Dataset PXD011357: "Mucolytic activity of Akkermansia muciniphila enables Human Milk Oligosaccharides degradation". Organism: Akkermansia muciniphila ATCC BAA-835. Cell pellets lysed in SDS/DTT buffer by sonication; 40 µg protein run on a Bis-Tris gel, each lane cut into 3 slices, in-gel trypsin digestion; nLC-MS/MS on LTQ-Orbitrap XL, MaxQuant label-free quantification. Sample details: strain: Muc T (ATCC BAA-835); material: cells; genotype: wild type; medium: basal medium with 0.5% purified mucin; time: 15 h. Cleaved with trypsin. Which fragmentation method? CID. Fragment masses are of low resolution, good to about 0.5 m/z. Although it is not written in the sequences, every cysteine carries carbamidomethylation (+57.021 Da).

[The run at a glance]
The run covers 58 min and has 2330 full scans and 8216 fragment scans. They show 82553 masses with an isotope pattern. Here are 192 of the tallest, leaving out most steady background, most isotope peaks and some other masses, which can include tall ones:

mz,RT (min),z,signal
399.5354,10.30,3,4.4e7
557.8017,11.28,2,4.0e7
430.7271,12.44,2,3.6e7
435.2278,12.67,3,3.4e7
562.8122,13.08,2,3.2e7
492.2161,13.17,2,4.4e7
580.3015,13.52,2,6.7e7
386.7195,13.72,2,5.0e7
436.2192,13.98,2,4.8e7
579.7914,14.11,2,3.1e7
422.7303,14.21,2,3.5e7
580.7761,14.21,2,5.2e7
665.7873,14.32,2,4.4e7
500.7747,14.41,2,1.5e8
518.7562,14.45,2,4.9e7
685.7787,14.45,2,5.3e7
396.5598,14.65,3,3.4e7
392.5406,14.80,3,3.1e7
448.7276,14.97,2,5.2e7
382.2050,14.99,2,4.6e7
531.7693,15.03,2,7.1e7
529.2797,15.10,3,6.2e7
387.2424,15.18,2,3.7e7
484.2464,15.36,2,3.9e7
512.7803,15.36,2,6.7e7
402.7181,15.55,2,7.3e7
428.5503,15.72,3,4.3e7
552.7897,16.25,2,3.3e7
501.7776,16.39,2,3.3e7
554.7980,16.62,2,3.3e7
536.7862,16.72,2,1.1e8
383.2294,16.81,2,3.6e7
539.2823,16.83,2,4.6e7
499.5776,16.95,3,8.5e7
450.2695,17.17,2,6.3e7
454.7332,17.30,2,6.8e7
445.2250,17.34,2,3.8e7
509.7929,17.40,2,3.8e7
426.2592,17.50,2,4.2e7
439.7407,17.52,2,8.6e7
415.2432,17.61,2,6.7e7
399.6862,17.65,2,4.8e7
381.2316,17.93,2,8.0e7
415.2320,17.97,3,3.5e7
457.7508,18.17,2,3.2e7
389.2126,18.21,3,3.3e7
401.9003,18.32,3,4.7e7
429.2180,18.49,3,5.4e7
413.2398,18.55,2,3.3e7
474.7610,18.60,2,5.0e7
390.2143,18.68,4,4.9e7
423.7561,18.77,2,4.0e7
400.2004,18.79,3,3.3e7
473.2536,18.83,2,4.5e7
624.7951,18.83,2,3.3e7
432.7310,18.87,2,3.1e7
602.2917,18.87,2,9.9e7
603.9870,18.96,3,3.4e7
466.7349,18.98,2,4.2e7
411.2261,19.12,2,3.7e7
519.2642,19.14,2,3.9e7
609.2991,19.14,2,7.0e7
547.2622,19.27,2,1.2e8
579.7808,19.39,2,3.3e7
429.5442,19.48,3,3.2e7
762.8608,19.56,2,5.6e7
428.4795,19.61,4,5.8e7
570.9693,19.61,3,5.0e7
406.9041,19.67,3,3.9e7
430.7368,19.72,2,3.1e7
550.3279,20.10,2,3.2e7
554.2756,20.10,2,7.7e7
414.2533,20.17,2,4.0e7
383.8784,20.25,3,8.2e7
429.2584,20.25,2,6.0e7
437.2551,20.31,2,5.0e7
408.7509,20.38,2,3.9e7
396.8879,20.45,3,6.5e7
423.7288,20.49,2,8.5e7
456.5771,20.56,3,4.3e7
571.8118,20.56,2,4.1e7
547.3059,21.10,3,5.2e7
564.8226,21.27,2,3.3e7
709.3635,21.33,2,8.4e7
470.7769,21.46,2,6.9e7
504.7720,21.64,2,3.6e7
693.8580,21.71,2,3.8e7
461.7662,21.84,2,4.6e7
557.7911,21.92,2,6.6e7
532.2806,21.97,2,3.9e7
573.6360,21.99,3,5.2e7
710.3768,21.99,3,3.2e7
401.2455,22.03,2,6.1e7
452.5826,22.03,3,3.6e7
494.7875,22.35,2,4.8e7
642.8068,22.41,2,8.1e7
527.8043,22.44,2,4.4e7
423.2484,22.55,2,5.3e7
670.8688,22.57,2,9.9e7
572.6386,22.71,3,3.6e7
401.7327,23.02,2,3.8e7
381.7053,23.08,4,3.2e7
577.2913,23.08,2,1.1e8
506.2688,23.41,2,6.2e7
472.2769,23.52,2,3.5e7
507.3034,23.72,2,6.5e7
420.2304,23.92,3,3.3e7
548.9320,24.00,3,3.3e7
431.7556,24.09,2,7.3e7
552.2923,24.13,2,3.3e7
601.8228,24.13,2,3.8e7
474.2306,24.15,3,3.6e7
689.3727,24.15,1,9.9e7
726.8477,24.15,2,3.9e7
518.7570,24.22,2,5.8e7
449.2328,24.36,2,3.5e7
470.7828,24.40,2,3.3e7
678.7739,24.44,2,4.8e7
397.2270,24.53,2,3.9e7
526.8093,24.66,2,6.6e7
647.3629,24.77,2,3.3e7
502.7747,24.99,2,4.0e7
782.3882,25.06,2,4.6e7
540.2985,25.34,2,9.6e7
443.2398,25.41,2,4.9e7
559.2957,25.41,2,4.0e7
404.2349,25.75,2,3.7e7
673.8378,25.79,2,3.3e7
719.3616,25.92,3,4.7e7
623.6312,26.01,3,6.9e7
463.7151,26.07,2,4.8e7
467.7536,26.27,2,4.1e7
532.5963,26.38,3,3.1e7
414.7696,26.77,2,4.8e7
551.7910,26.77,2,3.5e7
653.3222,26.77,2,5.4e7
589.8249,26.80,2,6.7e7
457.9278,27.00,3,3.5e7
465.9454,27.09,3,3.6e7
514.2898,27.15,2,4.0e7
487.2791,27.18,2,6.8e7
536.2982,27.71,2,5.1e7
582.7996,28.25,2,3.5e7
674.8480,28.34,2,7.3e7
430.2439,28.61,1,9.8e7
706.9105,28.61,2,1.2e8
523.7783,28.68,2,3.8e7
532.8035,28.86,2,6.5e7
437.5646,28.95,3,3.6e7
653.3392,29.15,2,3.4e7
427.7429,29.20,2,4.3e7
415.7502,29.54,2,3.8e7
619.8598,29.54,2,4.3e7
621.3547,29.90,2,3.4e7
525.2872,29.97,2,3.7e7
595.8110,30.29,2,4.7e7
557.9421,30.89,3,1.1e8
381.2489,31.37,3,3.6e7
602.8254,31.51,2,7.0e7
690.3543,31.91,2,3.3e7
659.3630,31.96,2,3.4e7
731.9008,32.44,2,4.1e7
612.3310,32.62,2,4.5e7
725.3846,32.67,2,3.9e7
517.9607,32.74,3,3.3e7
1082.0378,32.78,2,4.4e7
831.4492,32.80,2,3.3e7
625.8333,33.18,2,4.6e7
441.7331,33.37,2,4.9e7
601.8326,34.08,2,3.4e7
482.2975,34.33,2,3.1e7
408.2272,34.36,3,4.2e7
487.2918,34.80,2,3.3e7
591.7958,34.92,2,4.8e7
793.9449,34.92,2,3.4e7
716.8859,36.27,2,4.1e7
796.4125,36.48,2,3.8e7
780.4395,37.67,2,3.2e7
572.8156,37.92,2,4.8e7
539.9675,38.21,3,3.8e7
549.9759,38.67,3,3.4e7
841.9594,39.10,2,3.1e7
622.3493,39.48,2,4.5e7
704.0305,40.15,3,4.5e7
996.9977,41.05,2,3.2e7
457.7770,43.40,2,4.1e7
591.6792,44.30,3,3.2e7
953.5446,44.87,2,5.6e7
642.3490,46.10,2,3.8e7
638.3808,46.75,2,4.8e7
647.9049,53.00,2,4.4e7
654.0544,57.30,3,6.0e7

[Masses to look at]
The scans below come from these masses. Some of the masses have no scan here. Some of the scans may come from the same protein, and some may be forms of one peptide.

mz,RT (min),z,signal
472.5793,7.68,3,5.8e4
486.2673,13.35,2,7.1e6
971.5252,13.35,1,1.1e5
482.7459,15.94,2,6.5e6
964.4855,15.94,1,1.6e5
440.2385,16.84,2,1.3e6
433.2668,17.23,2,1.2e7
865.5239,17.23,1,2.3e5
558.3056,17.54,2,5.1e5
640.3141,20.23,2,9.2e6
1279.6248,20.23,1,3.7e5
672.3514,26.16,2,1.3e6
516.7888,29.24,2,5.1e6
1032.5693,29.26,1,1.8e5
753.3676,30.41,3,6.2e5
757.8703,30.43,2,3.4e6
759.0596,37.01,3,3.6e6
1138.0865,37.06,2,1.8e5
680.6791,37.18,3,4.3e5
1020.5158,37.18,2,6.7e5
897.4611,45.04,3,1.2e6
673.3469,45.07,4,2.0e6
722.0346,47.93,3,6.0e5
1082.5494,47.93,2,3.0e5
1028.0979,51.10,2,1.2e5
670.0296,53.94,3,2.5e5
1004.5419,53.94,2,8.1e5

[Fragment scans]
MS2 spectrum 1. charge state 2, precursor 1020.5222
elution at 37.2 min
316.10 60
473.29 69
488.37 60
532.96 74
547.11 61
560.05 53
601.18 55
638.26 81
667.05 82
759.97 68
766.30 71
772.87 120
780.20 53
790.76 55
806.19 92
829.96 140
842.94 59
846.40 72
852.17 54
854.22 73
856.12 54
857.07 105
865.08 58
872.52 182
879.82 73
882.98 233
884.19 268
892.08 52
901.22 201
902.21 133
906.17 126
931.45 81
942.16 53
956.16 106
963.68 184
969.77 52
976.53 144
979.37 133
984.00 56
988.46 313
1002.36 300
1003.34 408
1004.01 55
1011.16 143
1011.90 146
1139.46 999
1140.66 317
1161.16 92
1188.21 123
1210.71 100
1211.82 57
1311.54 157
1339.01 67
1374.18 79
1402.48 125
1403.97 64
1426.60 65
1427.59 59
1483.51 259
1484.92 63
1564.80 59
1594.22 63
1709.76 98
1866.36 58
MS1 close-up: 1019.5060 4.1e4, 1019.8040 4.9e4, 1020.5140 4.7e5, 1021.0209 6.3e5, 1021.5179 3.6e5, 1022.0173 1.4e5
Best candidate: MLALQGDTAPYLQNSYVR
Estimated confidence: 99%
Competing matches: none found
From: Arginine--tRNA ligase (argS, B2UPU8)
Labelled peaks:
- y(9), 1139.46
- y(9) M+1, 1140.66
- b(9)-NH3, 884.19
- y(13), 1483.51
- b(9), 901.22
- y(11), 1311.54
- parent-H2O++, 1011.16
- b(9) M+1, 902.21
- b(13), 1402.48
- y(14)++, 806.19
- y(5), 638.26
- y(6), 766.30
- y(12), 1426.60
- b(3), 316.10
- y(12) M+1, 1427.59

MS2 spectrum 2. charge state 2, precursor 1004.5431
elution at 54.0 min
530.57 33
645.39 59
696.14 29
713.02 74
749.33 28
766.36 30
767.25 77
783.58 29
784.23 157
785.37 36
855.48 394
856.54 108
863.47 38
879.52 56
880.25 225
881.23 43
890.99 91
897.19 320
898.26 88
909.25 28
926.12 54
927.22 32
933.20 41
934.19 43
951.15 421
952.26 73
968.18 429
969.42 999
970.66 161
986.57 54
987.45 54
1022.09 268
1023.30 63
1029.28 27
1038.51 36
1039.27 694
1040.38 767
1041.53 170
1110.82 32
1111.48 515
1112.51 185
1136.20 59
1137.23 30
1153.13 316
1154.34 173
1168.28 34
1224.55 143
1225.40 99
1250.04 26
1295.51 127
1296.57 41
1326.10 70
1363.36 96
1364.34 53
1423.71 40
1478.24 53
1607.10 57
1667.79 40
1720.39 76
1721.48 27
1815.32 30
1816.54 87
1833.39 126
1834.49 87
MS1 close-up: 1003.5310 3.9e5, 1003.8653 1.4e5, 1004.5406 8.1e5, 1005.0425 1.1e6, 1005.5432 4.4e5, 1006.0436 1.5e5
Best candidate: NILDEQALAANPIDELLR
Estimated confidence: 99%
Competing matches: none found
From: Arginine--tRNA ligase (argS, B2UPU8)
Labelled peaks:
- y(8), 969.42
- y(9), 1040.38
- b(10), 1039.27
- y(10), 1111.48
- b(9), 968.18
- y(7), 855.48
- b(8), 897.19
- b(11), 1153.13
- b(8)-NH3, 880.25
- y(10) M+1, 1112.51
- y(9) M+1, 1041.53
- b(7), 784.23
- y(11), 1224.55
- y(12), 1295.51
- y(7) M+1, 856.54
- y(11) M+1, 1225.40
- b(13), 1363.36
- y(16)++, 890.99
- b(8) M+1, 898.26
- b(7)-NH3, 767.25
- b(6), 713.02
- y(5), 645.39
- b(13) M+1, 1364.34
- b(8)-NH3 M+1, 881.23
- y(12) M+1, 1296.57
- y(13), 1423.71
- y(15), 1667.79
- b(7) M+1, 785.37
- b(7)-H2O, 766.36
- b(6)-NH3, 696.14

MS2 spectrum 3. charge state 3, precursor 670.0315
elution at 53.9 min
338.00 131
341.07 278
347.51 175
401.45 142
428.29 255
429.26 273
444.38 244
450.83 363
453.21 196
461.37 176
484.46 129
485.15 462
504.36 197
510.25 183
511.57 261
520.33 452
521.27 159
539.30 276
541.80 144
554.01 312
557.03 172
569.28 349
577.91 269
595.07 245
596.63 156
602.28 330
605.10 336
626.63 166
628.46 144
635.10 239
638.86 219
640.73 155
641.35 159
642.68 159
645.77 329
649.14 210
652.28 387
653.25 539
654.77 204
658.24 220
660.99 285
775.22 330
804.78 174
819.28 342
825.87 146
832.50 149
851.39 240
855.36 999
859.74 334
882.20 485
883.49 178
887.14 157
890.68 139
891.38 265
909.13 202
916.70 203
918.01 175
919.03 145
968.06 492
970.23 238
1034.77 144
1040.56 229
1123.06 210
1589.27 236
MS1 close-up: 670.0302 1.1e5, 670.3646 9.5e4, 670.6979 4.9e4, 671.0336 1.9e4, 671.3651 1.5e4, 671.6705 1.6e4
Same neutral mass as scan 2, in a different charge state and at about the same time. Shared peaks include scan 2's y(7), y(9) and y(16)++.
Best candidate: NILDEQALAANPIDELLR
Estimated confidence: 90%
Competing matches: none found
From: Arginine--tRNA ligase (argS, B2UPU8)
Labelled peaks:
- y(7), 855.36
- b(9)++ or y(8)++, 485.15
- b(10)++, 520.33
- b(3), 341.07
- y(16)++, 891.38
- y(7)++, 428.29
- y(9), 1040.56
- b(15)++, 804.78

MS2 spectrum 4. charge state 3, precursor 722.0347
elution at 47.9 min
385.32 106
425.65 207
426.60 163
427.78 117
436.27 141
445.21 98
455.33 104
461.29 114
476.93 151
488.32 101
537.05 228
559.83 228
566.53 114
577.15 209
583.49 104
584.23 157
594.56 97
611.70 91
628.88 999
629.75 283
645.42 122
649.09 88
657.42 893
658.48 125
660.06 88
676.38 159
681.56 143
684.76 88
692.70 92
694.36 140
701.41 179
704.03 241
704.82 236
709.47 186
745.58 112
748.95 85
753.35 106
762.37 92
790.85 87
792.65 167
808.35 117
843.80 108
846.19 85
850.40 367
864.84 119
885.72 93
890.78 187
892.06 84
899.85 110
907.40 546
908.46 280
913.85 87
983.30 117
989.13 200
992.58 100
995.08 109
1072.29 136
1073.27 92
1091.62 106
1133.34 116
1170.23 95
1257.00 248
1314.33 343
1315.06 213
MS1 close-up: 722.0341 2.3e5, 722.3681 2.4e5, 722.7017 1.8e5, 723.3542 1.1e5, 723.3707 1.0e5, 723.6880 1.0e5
Best candidate: IGQDAVCSLEIAGPGFINFR
Estimated confidence: 90%
Competing matches: none found
From: Arginine--tRNA ligase (argS, B2UPU8)
Labelled peaks:
- b(13)++, 657.42
- y(8), 907.40
- y(7), 850.40
- y(8) M+1, 908.46
- y(7)++, 425.65
- b(6), 584.23
- y(3), 436.27
- b(17)++, 864.84
- b(16)++, 808.35
- y(6), 753.35
- y(10), 1091.62
- y(14)++, 790.85

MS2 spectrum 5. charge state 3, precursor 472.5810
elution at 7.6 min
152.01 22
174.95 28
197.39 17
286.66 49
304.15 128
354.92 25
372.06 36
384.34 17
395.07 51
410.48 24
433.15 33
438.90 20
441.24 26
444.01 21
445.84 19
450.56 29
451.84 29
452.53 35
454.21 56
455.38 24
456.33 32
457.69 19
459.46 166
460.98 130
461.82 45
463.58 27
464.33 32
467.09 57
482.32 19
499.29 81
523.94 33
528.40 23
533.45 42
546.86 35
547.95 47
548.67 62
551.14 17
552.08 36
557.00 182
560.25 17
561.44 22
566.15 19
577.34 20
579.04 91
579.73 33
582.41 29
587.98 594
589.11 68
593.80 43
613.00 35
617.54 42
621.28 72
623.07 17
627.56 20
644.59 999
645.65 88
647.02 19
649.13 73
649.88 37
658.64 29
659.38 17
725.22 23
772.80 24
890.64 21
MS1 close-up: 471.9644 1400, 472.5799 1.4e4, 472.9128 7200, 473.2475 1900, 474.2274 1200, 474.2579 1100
Best candidate: KLQEQAEREER
Estimated confidence: 99%
Competing matches: none found
From: Peptidase M60 domain-containing protein (Amuc_1514, B2ULE8)
Labelled peaks:
- y(10)++, 644.59
- y(9)++, 587.98
- b(9)++, 557.00
- y(7)++, 459.46
- y(2), 304.15
- y(9)-H2O++, 579.04
- b(4), 499.29
- b(10)++, 621.28
- y(3), 433.15
- y(8)++, 523.94

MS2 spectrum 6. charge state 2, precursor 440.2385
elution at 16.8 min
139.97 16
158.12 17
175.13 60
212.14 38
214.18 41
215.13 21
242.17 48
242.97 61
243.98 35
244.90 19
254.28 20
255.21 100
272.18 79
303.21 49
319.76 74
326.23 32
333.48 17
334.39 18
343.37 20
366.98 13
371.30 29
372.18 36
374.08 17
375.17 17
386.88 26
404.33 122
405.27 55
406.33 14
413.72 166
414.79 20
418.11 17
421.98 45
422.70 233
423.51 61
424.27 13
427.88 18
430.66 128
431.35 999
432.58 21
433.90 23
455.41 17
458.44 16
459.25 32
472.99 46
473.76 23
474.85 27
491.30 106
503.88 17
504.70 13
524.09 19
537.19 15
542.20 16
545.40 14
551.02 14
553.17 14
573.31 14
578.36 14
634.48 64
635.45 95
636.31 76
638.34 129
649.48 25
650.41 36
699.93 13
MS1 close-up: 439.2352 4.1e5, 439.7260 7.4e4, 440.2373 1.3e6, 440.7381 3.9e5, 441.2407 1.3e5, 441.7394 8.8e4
Best candidate: QIFSTQR
Estimated confidence: 98%
Competing matches: none found
From: Arginine--tRNA ligase (argS, B2UPU8)
Labelled peaks:
- parent-H2O++, 431.35
- y(5), 638.34
- y(3), 404.33
- y(4), 491.30
- y(5)++, 319.76
- y(1), 175.13
- y(2), 303.21
- b(2), 242.17
- a(2), 214.18
- b(3)-NH3, 372.18
- b(4)-NH3, 459.25
- b(3)-H2O, 371.30

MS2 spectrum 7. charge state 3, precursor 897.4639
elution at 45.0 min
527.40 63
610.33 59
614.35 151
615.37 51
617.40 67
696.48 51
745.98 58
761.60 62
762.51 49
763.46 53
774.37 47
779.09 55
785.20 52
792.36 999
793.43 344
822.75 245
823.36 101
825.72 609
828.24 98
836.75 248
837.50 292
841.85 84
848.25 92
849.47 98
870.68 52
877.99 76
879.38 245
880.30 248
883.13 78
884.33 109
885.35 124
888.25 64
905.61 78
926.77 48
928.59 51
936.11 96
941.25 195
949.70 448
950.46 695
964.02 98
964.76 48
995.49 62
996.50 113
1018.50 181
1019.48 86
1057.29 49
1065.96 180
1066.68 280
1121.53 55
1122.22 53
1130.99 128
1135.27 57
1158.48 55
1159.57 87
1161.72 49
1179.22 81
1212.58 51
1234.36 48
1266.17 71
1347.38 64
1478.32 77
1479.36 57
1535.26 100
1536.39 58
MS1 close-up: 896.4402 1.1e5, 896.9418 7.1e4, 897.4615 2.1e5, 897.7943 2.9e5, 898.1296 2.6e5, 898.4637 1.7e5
Best candidate: TDTLEGFKENVIMGHLIPAGTGFSR
Estimated confidence: 99%
Competing matches: none found
From: DNA-directed RNA polymerase subunit beta' (rpoC, B2UQY1)
Labelled peaks:
- y(8), 792.36
- b(17)++, 950.46
- y(23)+++, 825.72
- y(8) M+1, 793.43
- b(15)++, 836.75
- y(10), 1018.50
- y(20)++, 1065.96
- y(21)++, 1130.99
- b(16)-H2O++, 884.33
- b(15)-H2O++ or b(15)-NH3++, 828.24
- y(18)++, 964.02
- y(10) M+1, 1019.48
- y(9), 905.61
- b(6), 617.40
- y(12), 1212.58
- b(11), 1234.36
- y(8)-H2O, 774.37

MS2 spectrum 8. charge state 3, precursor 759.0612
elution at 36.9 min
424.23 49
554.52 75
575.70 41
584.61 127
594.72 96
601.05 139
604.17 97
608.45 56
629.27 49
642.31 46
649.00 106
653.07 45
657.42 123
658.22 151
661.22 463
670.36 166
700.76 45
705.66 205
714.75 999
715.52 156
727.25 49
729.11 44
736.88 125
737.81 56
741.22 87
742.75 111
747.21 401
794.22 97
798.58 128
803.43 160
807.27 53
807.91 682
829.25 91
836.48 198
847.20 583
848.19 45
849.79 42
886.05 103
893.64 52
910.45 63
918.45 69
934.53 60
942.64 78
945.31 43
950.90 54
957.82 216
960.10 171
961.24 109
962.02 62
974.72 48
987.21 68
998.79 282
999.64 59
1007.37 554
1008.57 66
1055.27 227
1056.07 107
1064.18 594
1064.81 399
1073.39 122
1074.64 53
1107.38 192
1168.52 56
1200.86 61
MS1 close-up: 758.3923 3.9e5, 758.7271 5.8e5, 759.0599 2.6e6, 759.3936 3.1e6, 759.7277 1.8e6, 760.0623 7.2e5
Best candidate: KVVITEPGNTEFLWGDQVDK
Estimated confidence: 99%
Competing matches: none found
From: DNA-directed RNA polymerase subunit beta' (rpoC, B2UQY1)
Labelled peaks:
- b(13)++, 714.75
- b(14)++, 807.91
- y(7), 847.20
- b(18)++, 1007.37
- y(6), 661.22
- b(19)++, 1064.81
- b(17)++, 957.82
- b(15)++, 836.48
- y(9), 1107.38
- b(6), 670.36
- y(14)++, 803.43
- b(12)++, 658.22
- b(11)++, 584.61
- y(5), 604.17
- y(14)-H2O++, 794.22
- y(7)-H2O, 829.25
- y(16)++, 918.45
- b(11), 1168.52
- y(7)++, 424.23
- a(6), 642.31
- y(7) M+1, 848.19
- b(11)-H2O++, 575.70

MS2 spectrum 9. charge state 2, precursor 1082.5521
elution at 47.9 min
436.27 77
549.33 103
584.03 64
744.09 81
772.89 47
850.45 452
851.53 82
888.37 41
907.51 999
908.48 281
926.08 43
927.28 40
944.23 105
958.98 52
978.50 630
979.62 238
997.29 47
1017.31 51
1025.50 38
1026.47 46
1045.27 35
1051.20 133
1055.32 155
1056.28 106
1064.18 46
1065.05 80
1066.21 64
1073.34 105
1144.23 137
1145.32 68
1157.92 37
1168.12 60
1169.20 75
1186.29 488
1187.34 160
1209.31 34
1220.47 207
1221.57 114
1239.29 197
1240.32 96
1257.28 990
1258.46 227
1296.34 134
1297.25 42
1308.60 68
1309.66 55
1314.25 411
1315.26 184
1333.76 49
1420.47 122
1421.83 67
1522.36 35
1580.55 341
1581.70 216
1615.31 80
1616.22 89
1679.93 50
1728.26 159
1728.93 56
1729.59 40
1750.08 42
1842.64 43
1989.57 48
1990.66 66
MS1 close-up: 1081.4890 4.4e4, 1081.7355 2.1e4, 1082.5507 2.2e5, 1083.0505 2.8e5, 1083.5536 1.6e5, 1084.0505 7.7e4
The same neutral mass as scan 4, at another charge and at about the same time. Recurring here: scan 4's b(6), y(3), y(7) and y(8).
Best candidate: IGQDAVCSLEIAGPGFINFR
Estimated confidence: 99%
Competing matches: none found
From: Arginine--tRNA ligase (argS, B2UPU8)
Labelled peaks:
- y(8), 907.51
- b(12), 1257.28
- y(9), 978.50
- b(11), 1186.29
- y(7), 850.45
- b(13), 1314.25
- y(14), 1580.55
- y(8) M+1, 908.48
- y(9) M+1, 979.62
- b(12) M+1, 1258.46
- y(14) M+1, 1581.70
- y(11), 1220.47
- b(12)-H2O, 1239.29
- b(13) M+1, 1315.26
- b(11) M+1, 1187.34
- b(10)-H2O, 1055.32
- b(13)-H2O, 1296.34
- y(13), 1420.47
- y(11) M+1, 1221.57
- b(9), 944.23
- y(4), 549.33
- b(12)-H2O M+1, 1240.32
- y(7) M+1, 851.53
- b(7), 744.09
- y(3), 436.27
- b(11)-NH3, 1169.20
- b(6), 584.03
- y(18)++, 997.29
- b(18), 1842.64
- b(9)-H2O, 926.08
- b(13)-H2O M+1, 1297.25
- a(10), 1045.27

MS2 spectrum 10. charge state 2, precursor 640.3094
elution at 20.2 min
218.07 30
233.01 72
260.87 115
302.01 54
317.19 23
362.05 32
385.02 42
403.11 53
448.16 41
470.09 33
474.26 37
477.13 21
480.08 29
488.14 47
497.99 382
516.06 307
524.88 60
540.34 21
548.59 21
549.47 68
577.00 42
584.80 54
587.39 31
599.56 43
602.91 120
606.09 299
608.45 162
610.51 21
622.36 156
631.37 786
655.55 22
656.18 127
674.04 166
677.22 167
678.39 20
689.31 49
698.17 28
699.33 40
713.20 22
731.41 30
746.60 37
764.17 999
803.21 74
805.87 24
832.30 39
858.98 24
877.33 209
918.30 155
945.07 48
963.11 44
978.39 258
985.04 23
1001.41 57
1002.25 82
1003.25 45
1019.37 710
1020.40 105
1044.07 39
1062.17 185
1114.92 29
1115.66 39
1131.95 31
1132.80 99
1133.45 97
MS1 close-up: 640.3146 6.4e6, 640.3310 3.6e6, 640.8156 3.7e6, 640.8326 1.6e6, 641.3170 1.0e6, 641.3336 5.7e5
Best candidate: DGETISAGTMVAK
Estimated confidence: 90%
Competing matches: none found
From: DNA-directed RNA polymerase subunit beta' (rpoC, B2UQY1)
Labelled peaks:
- y(8), 764.17
- parent-H2O++, 631.37
- b(5)-H2O, 497.99
- b(5), 516.06
- y(6), 606.09
- y(10), 978.39
- y(9), 877.33
- b(11), 1062.17
- y(7), 677.22
- b(7), 674.04
- b(7)-H2O, 656.18
- b(6), 602.91
- b(12), 1133.45
- b(3), 302.01
- b(4), 403.11
- a(5), 488.14
- b(10), 963.11
- b(4)-H2O, 385.02
- y(4), 448.16
- b(9), 832.30
- y(2), 218.07
- y(3), 317.19
- b(8)-H2O, 713.20
- y(7) M+1, 678.39

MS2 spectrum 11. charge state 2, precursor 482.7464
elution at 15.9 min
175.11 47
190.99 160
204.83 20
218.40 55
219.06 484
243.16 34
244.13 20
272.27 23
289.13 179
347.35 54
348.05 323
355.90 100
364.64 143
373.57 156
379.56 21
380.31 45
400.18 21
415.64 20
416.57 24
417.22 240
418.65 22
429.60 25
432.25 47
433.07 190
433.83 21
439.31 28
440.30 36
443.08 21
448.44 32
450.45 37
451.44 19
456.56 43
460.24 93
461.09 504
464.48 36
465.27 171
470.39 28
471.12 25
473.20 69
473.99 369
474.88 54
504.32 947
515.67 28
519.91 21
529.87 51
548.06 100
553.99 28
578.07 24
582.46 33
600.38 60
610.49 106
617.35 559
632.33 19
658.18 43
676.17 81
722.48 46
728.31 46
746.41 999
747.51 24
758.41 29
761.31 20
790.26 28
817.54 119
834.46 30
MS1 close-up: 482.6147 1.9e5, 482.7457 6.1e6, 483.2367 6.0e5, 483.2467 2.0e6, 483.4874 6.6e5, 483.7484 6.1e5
Best candidate: FAELSQNR
Estimated confidence: 99%
Competing matches: none found
From: Arginine--tRNA ligase (argS, B2UPU8)
Labelled peaks:
- y(6), 746.41
- y(4), 504.32
- y(5), 617.35
- b(4), 461.09
- b(2), 219.06
- parent-H2O++, 473.99
- b(3), 348.05
- y(3), 417.22
- y(2), 289.13
- a(2), 190.99
- y(6)++, 373.57
- y(6)-H2O++, 364.64
- y(7), 817.54
- b(5), 548.06
- b(6), 676.17
- y(5)-NH3, 600.38
- y(1), 175.11
- y(6)-H2O, 728.31
- b(7), 790.26
- y(6) M+1, 747.51

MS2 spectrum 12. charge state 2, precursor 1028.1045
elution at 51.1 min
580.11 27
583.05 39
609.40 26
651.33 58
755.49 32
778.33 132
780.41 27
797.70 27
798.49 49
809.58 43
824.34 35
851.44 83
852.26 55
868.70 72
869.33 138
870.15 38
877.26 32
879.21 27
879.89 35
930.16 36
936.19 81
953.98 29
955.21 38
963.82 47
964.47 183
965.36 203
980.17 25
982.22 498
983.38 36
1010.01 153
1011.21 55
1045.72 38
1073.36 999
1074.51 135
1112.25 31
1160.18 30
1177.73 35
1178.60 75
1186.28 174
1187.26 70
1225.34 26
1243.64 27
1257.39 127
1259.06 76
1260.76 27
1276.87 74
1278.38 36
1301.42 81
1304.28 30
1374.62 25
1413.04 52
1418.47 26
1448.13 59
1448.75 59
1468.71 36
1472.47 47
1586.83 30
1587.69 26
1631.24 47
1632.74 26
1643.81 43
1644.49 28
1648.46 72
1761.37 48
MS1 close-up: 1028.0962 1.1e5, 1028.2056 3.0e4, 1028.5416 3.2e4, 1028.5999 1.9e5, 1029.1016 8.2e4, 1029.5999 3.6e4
Best candidate: ALLLGDNTALPVVNGTVLFK
Estimated confidence: 90%
Competing matches: none found
From: alpha-L-fucosidase (Amuc_0010, B2UL68)
Labelled peaks:
- y(10), 1073.36
- b(10), 982.22
- b(10)-NH3, 965.36
- b(10)-H2O, 964.47
- y(11), 1186.28
- b(9), 869.33
- y(10) M+1, 1074.51
- y(7), 778.33
- y(12), 1257.39
- b(9)-H2O, 851.44
- y(18)++, 936.19
- b(12), 1178.60
- y(11) M+1, 1187.26
- b(15), 1448.75
- y(14), 1472.47
- b(6), 583.05
- b(9) M+1, 870.15
- b(10) M+1, 983.38
- y(8), 877.26
- y(17)++, 879.21
- b(14)-NH3, 1374.62

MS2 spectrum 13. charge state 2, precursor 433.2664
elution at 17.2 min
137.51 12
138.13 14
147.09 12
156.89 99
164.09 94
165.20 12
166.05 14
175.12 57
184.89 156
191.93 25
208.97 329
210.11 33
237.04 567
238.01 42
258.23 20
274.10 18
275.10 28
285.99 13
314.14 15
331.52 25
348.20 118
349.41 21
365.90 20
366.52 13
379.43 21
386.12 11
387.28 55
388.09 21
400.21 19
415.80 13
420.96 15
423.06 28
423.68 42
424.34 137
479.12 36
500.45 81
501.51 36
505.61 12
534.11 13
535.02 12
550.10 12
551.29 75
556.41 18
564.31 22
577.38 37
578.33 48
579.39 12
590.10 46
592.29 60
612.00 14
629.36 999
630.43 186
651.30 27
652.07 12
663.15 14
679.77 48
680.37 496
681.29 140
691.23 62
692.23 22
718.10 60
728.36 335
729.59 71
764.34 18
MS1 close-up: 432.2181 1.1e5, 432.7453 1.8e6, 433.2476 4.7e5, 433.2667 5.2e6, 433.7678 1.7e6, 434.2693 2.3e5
Best candidate: HVEIIVR
Estimated confidence: 99%
Competing matches: none found
From: DNA-directed RNA polymerase subunit beta' (rpoC, B2UQY1)
Labelled peaks:
- y(5), 629.36
- b(2), 237.04
- y(6), 728.36
- a(2), 208.97
- y(5) M+1, 630.43
- parent-H2O++, 424.34
- b(3)-H2O, 348.20
- y(4), 500.45
- b(6), 691.23
- b(5), 592.29
- y(1), 175.12
- y(3), 387.28
- y(4) M+1, 501.51
- b(4), 479.12
- a(5), 564.31
- b(6) M+1, 692.23

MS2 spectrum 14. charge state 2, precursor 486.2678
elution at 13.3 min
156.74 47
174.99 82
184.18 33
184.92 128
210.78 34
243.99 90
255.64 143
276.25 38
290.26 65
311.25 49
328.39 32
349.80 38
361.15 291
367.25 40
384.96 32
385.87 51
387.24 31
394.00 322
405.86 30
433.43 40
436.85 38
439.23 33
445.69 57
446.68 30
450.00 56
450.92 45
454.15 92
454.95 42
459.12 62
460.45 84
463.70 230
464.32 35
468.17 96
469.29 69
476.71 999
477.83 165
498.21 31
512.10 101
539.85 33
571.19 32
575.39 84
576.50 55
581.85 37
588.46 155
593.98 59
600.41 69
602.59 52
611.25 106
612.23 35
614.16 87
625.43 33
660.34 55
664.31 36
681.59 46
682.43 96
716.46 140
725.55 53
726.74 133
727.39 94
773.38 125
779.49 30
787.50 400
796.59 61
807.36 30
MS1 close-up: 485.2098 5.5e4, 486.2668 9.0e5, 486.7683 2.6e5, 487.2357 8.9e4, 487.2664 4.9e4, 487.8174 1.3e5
Best candidate: ALAQQVADR
Estimated confidence: 99%
Competing matches: none found
From: Arginine--tRNA ligase (argS, B2UPU8)
Labelled peaks:
- y(7), 787.50
- y(7)++, 394.00
- y(3), 361.15
- y(5), 588.46
- y(6), 716.46
- b(2), 184.92
- b(6), 611.25
- b(5), 512.10
- b(7), 682.43
- y(4), 460.45
- y(1), 174.99
- y(2), 290.26
- b(4)-NH3, 367.25
- b(7)-H2O, 664.31
- b(6) M+1, 612.23
- b(8)-H2O, 779.49

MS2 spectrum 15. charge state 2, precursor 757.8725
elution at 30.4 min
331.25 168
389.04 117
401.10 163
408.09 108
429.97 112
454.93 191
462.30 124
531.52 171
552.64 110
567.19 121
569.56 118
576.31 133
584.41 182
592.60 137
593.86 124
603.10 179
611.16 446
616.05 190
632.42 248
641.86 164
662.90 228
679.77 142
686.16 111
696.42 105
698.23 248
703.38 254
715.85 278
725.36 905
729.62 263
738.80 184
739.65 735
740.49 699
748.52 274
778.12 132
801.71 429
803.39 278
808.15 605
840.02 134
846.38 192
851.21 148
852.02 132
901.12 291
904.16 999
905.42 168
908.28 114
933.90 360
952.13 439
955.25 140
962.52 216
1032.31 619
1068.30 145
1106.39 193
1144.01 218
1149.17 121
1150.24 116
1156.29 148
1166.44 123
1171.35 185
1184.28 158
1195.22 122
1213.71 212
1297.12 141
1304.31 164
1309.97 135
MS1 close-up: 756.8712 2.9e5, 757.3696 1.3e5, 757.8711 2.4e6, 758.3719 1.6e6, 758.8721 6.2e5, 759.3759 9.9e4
Best candidate: FGDYQSNAAMVLAK
Estimated confidence: 99%
Competing matches: none found
From: Arginine--tRNA ligase (argS, B2UPU8)
Labelled peaks:
- y(9), 904.16
- y(10), 1032.31
- b(5), 611.16
- y(7), 703.38
- y(6), 632.42
- b(6), 698.23
- y(3), 331.25
- b(11), 1184.28
- b(10)-NH3, 1068.30
- b(11)-H2O, 1166.44

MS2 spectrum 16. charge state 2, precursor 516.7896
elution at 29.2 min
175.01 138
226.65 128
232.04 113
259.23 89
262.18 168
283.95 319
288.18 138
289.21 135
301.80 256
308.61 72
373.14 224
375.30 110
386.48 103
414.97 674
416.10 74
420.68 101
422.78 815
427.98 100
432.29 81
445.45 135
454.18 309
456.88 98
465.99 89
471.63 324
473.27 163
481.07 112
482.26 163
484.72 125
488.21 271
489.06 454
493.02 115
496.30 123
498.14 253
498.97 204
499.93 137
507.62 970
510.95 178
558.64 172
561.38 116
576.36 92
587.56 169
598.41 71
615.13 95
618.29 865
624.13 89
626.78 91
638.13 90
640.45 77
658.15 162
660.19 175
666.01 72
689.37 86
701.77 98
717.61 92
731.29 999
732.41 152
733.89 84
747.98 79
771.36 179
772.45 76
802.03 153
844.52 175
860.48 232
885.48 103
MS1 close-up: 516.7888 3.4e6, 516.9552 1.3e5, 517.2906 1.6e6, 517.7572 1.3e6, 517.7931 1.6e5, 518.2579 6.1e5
Best candidate: STIIGDALSR
Estimated confidence: 99%
Competing matches: none found
From: Arginine--tRNA ligase (argS, B2UPU8)
Labelled peaks:
- y(7), 731.29
- parent-H2O++, 507.62
- y(6), 618.29
- y(8)++, 422.78
- b(4), 414.97
- b(3)-H2O, 283.95
- b(5)-H2O, 454.18
- b(8), 771.36
- y(8), 844.52
- y(2), 262.18
- y(9)++, 473.27
- b(7), 658.15
- y(7) M+1, 732.41
- y(1), 175.01
- y(5), 561.38
- y(3), 375.30
- b(7)-H2O, 640.45
- b(8) M+1, 772.45
- b(4) M+1, 416.10

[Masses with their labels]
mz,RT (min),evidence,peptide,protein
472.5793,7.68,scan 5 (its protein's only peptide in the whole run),KLQEQAEREER,Peptidase M60 domain-containing protein (B2ULE8) (rests on one peptide)
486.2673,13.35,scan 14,ALAQQVADR,argS
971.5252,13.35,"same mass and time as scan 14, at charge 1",ALAQQVADR,argS
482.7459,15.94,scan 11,FAELSQNR,argS
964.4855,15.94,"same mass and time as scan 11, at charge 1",FAELSQNR,argS
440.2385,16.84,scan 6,QIFSTQR,argS
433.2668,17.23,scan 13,HVEIIVR,rpoC
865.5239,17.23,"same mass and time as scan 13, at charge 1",HVEIIVR,rpoC
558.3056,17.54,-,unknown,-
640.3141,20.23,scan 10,DGETISAGTMVAK,rpoC
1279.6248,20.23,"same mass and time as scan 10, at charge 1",DGETISAGTMVAK,rpoC
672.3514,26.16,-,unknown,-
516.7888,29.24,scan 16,STIIGDALSR,argS
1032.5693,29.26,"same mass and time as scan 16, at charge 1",STIIGDALSR,argS
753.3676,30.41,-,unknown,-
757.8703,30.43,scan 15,FGDYQSNAAMVLAK,argS
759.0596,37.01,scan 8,KVVITEPGNTEFLWGDQVDK,rpoC
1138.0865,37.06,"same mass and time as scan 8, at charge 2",KVVITEPGNTEFLWGDQVDK,rpoC
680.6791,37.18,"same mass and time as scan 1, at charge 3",MLALQGDTAPYLQNSYVR,argS
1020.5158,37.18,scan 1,MLALQGDTAPYLQNSYVR,argS
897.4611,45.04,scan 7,TDTLEGFKENVIMGHLIPAGTGFSR,rpoC
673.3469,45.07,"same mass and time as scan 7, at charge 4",TDTLEGFKENVIMGHLIPAGTGFSR,rpoC
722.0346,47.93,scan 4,IGQDAVCSLEIAGPGFINFR,argS
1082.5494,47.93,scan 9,IGQDAVCSLEIAGPGFINFR,argS
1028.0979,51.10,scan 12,ALLLGDNTALPVVNGTVLFK,alpha-L-fucosidase (B2UL68)
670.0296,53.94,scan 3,NILDEQALAANPIDELLR,argS
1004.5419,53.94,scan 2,NILDEQALAANPIDELLR,argS

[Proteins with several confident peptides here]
- Scans 1, 2, 3, 4, 6, 9, 11, 14, 15 and 16: 8 peptides of Arginine--tRNA ligase (argS, B2UPU8). These scans cover residues 39-52, 60-88, 138-147, 178-195, 360-366, 441-448 and 459-476 of its 585 residues.
- Scans 7, 8, 10 and 13: 4 peptides of DNA-directed RNA polymerase subunit beta' (rpoC, B2UQY1). These scans cover residues 1101-1113, 1243-1249, 1254-1273 and 1332-1356 of its 1398 residues.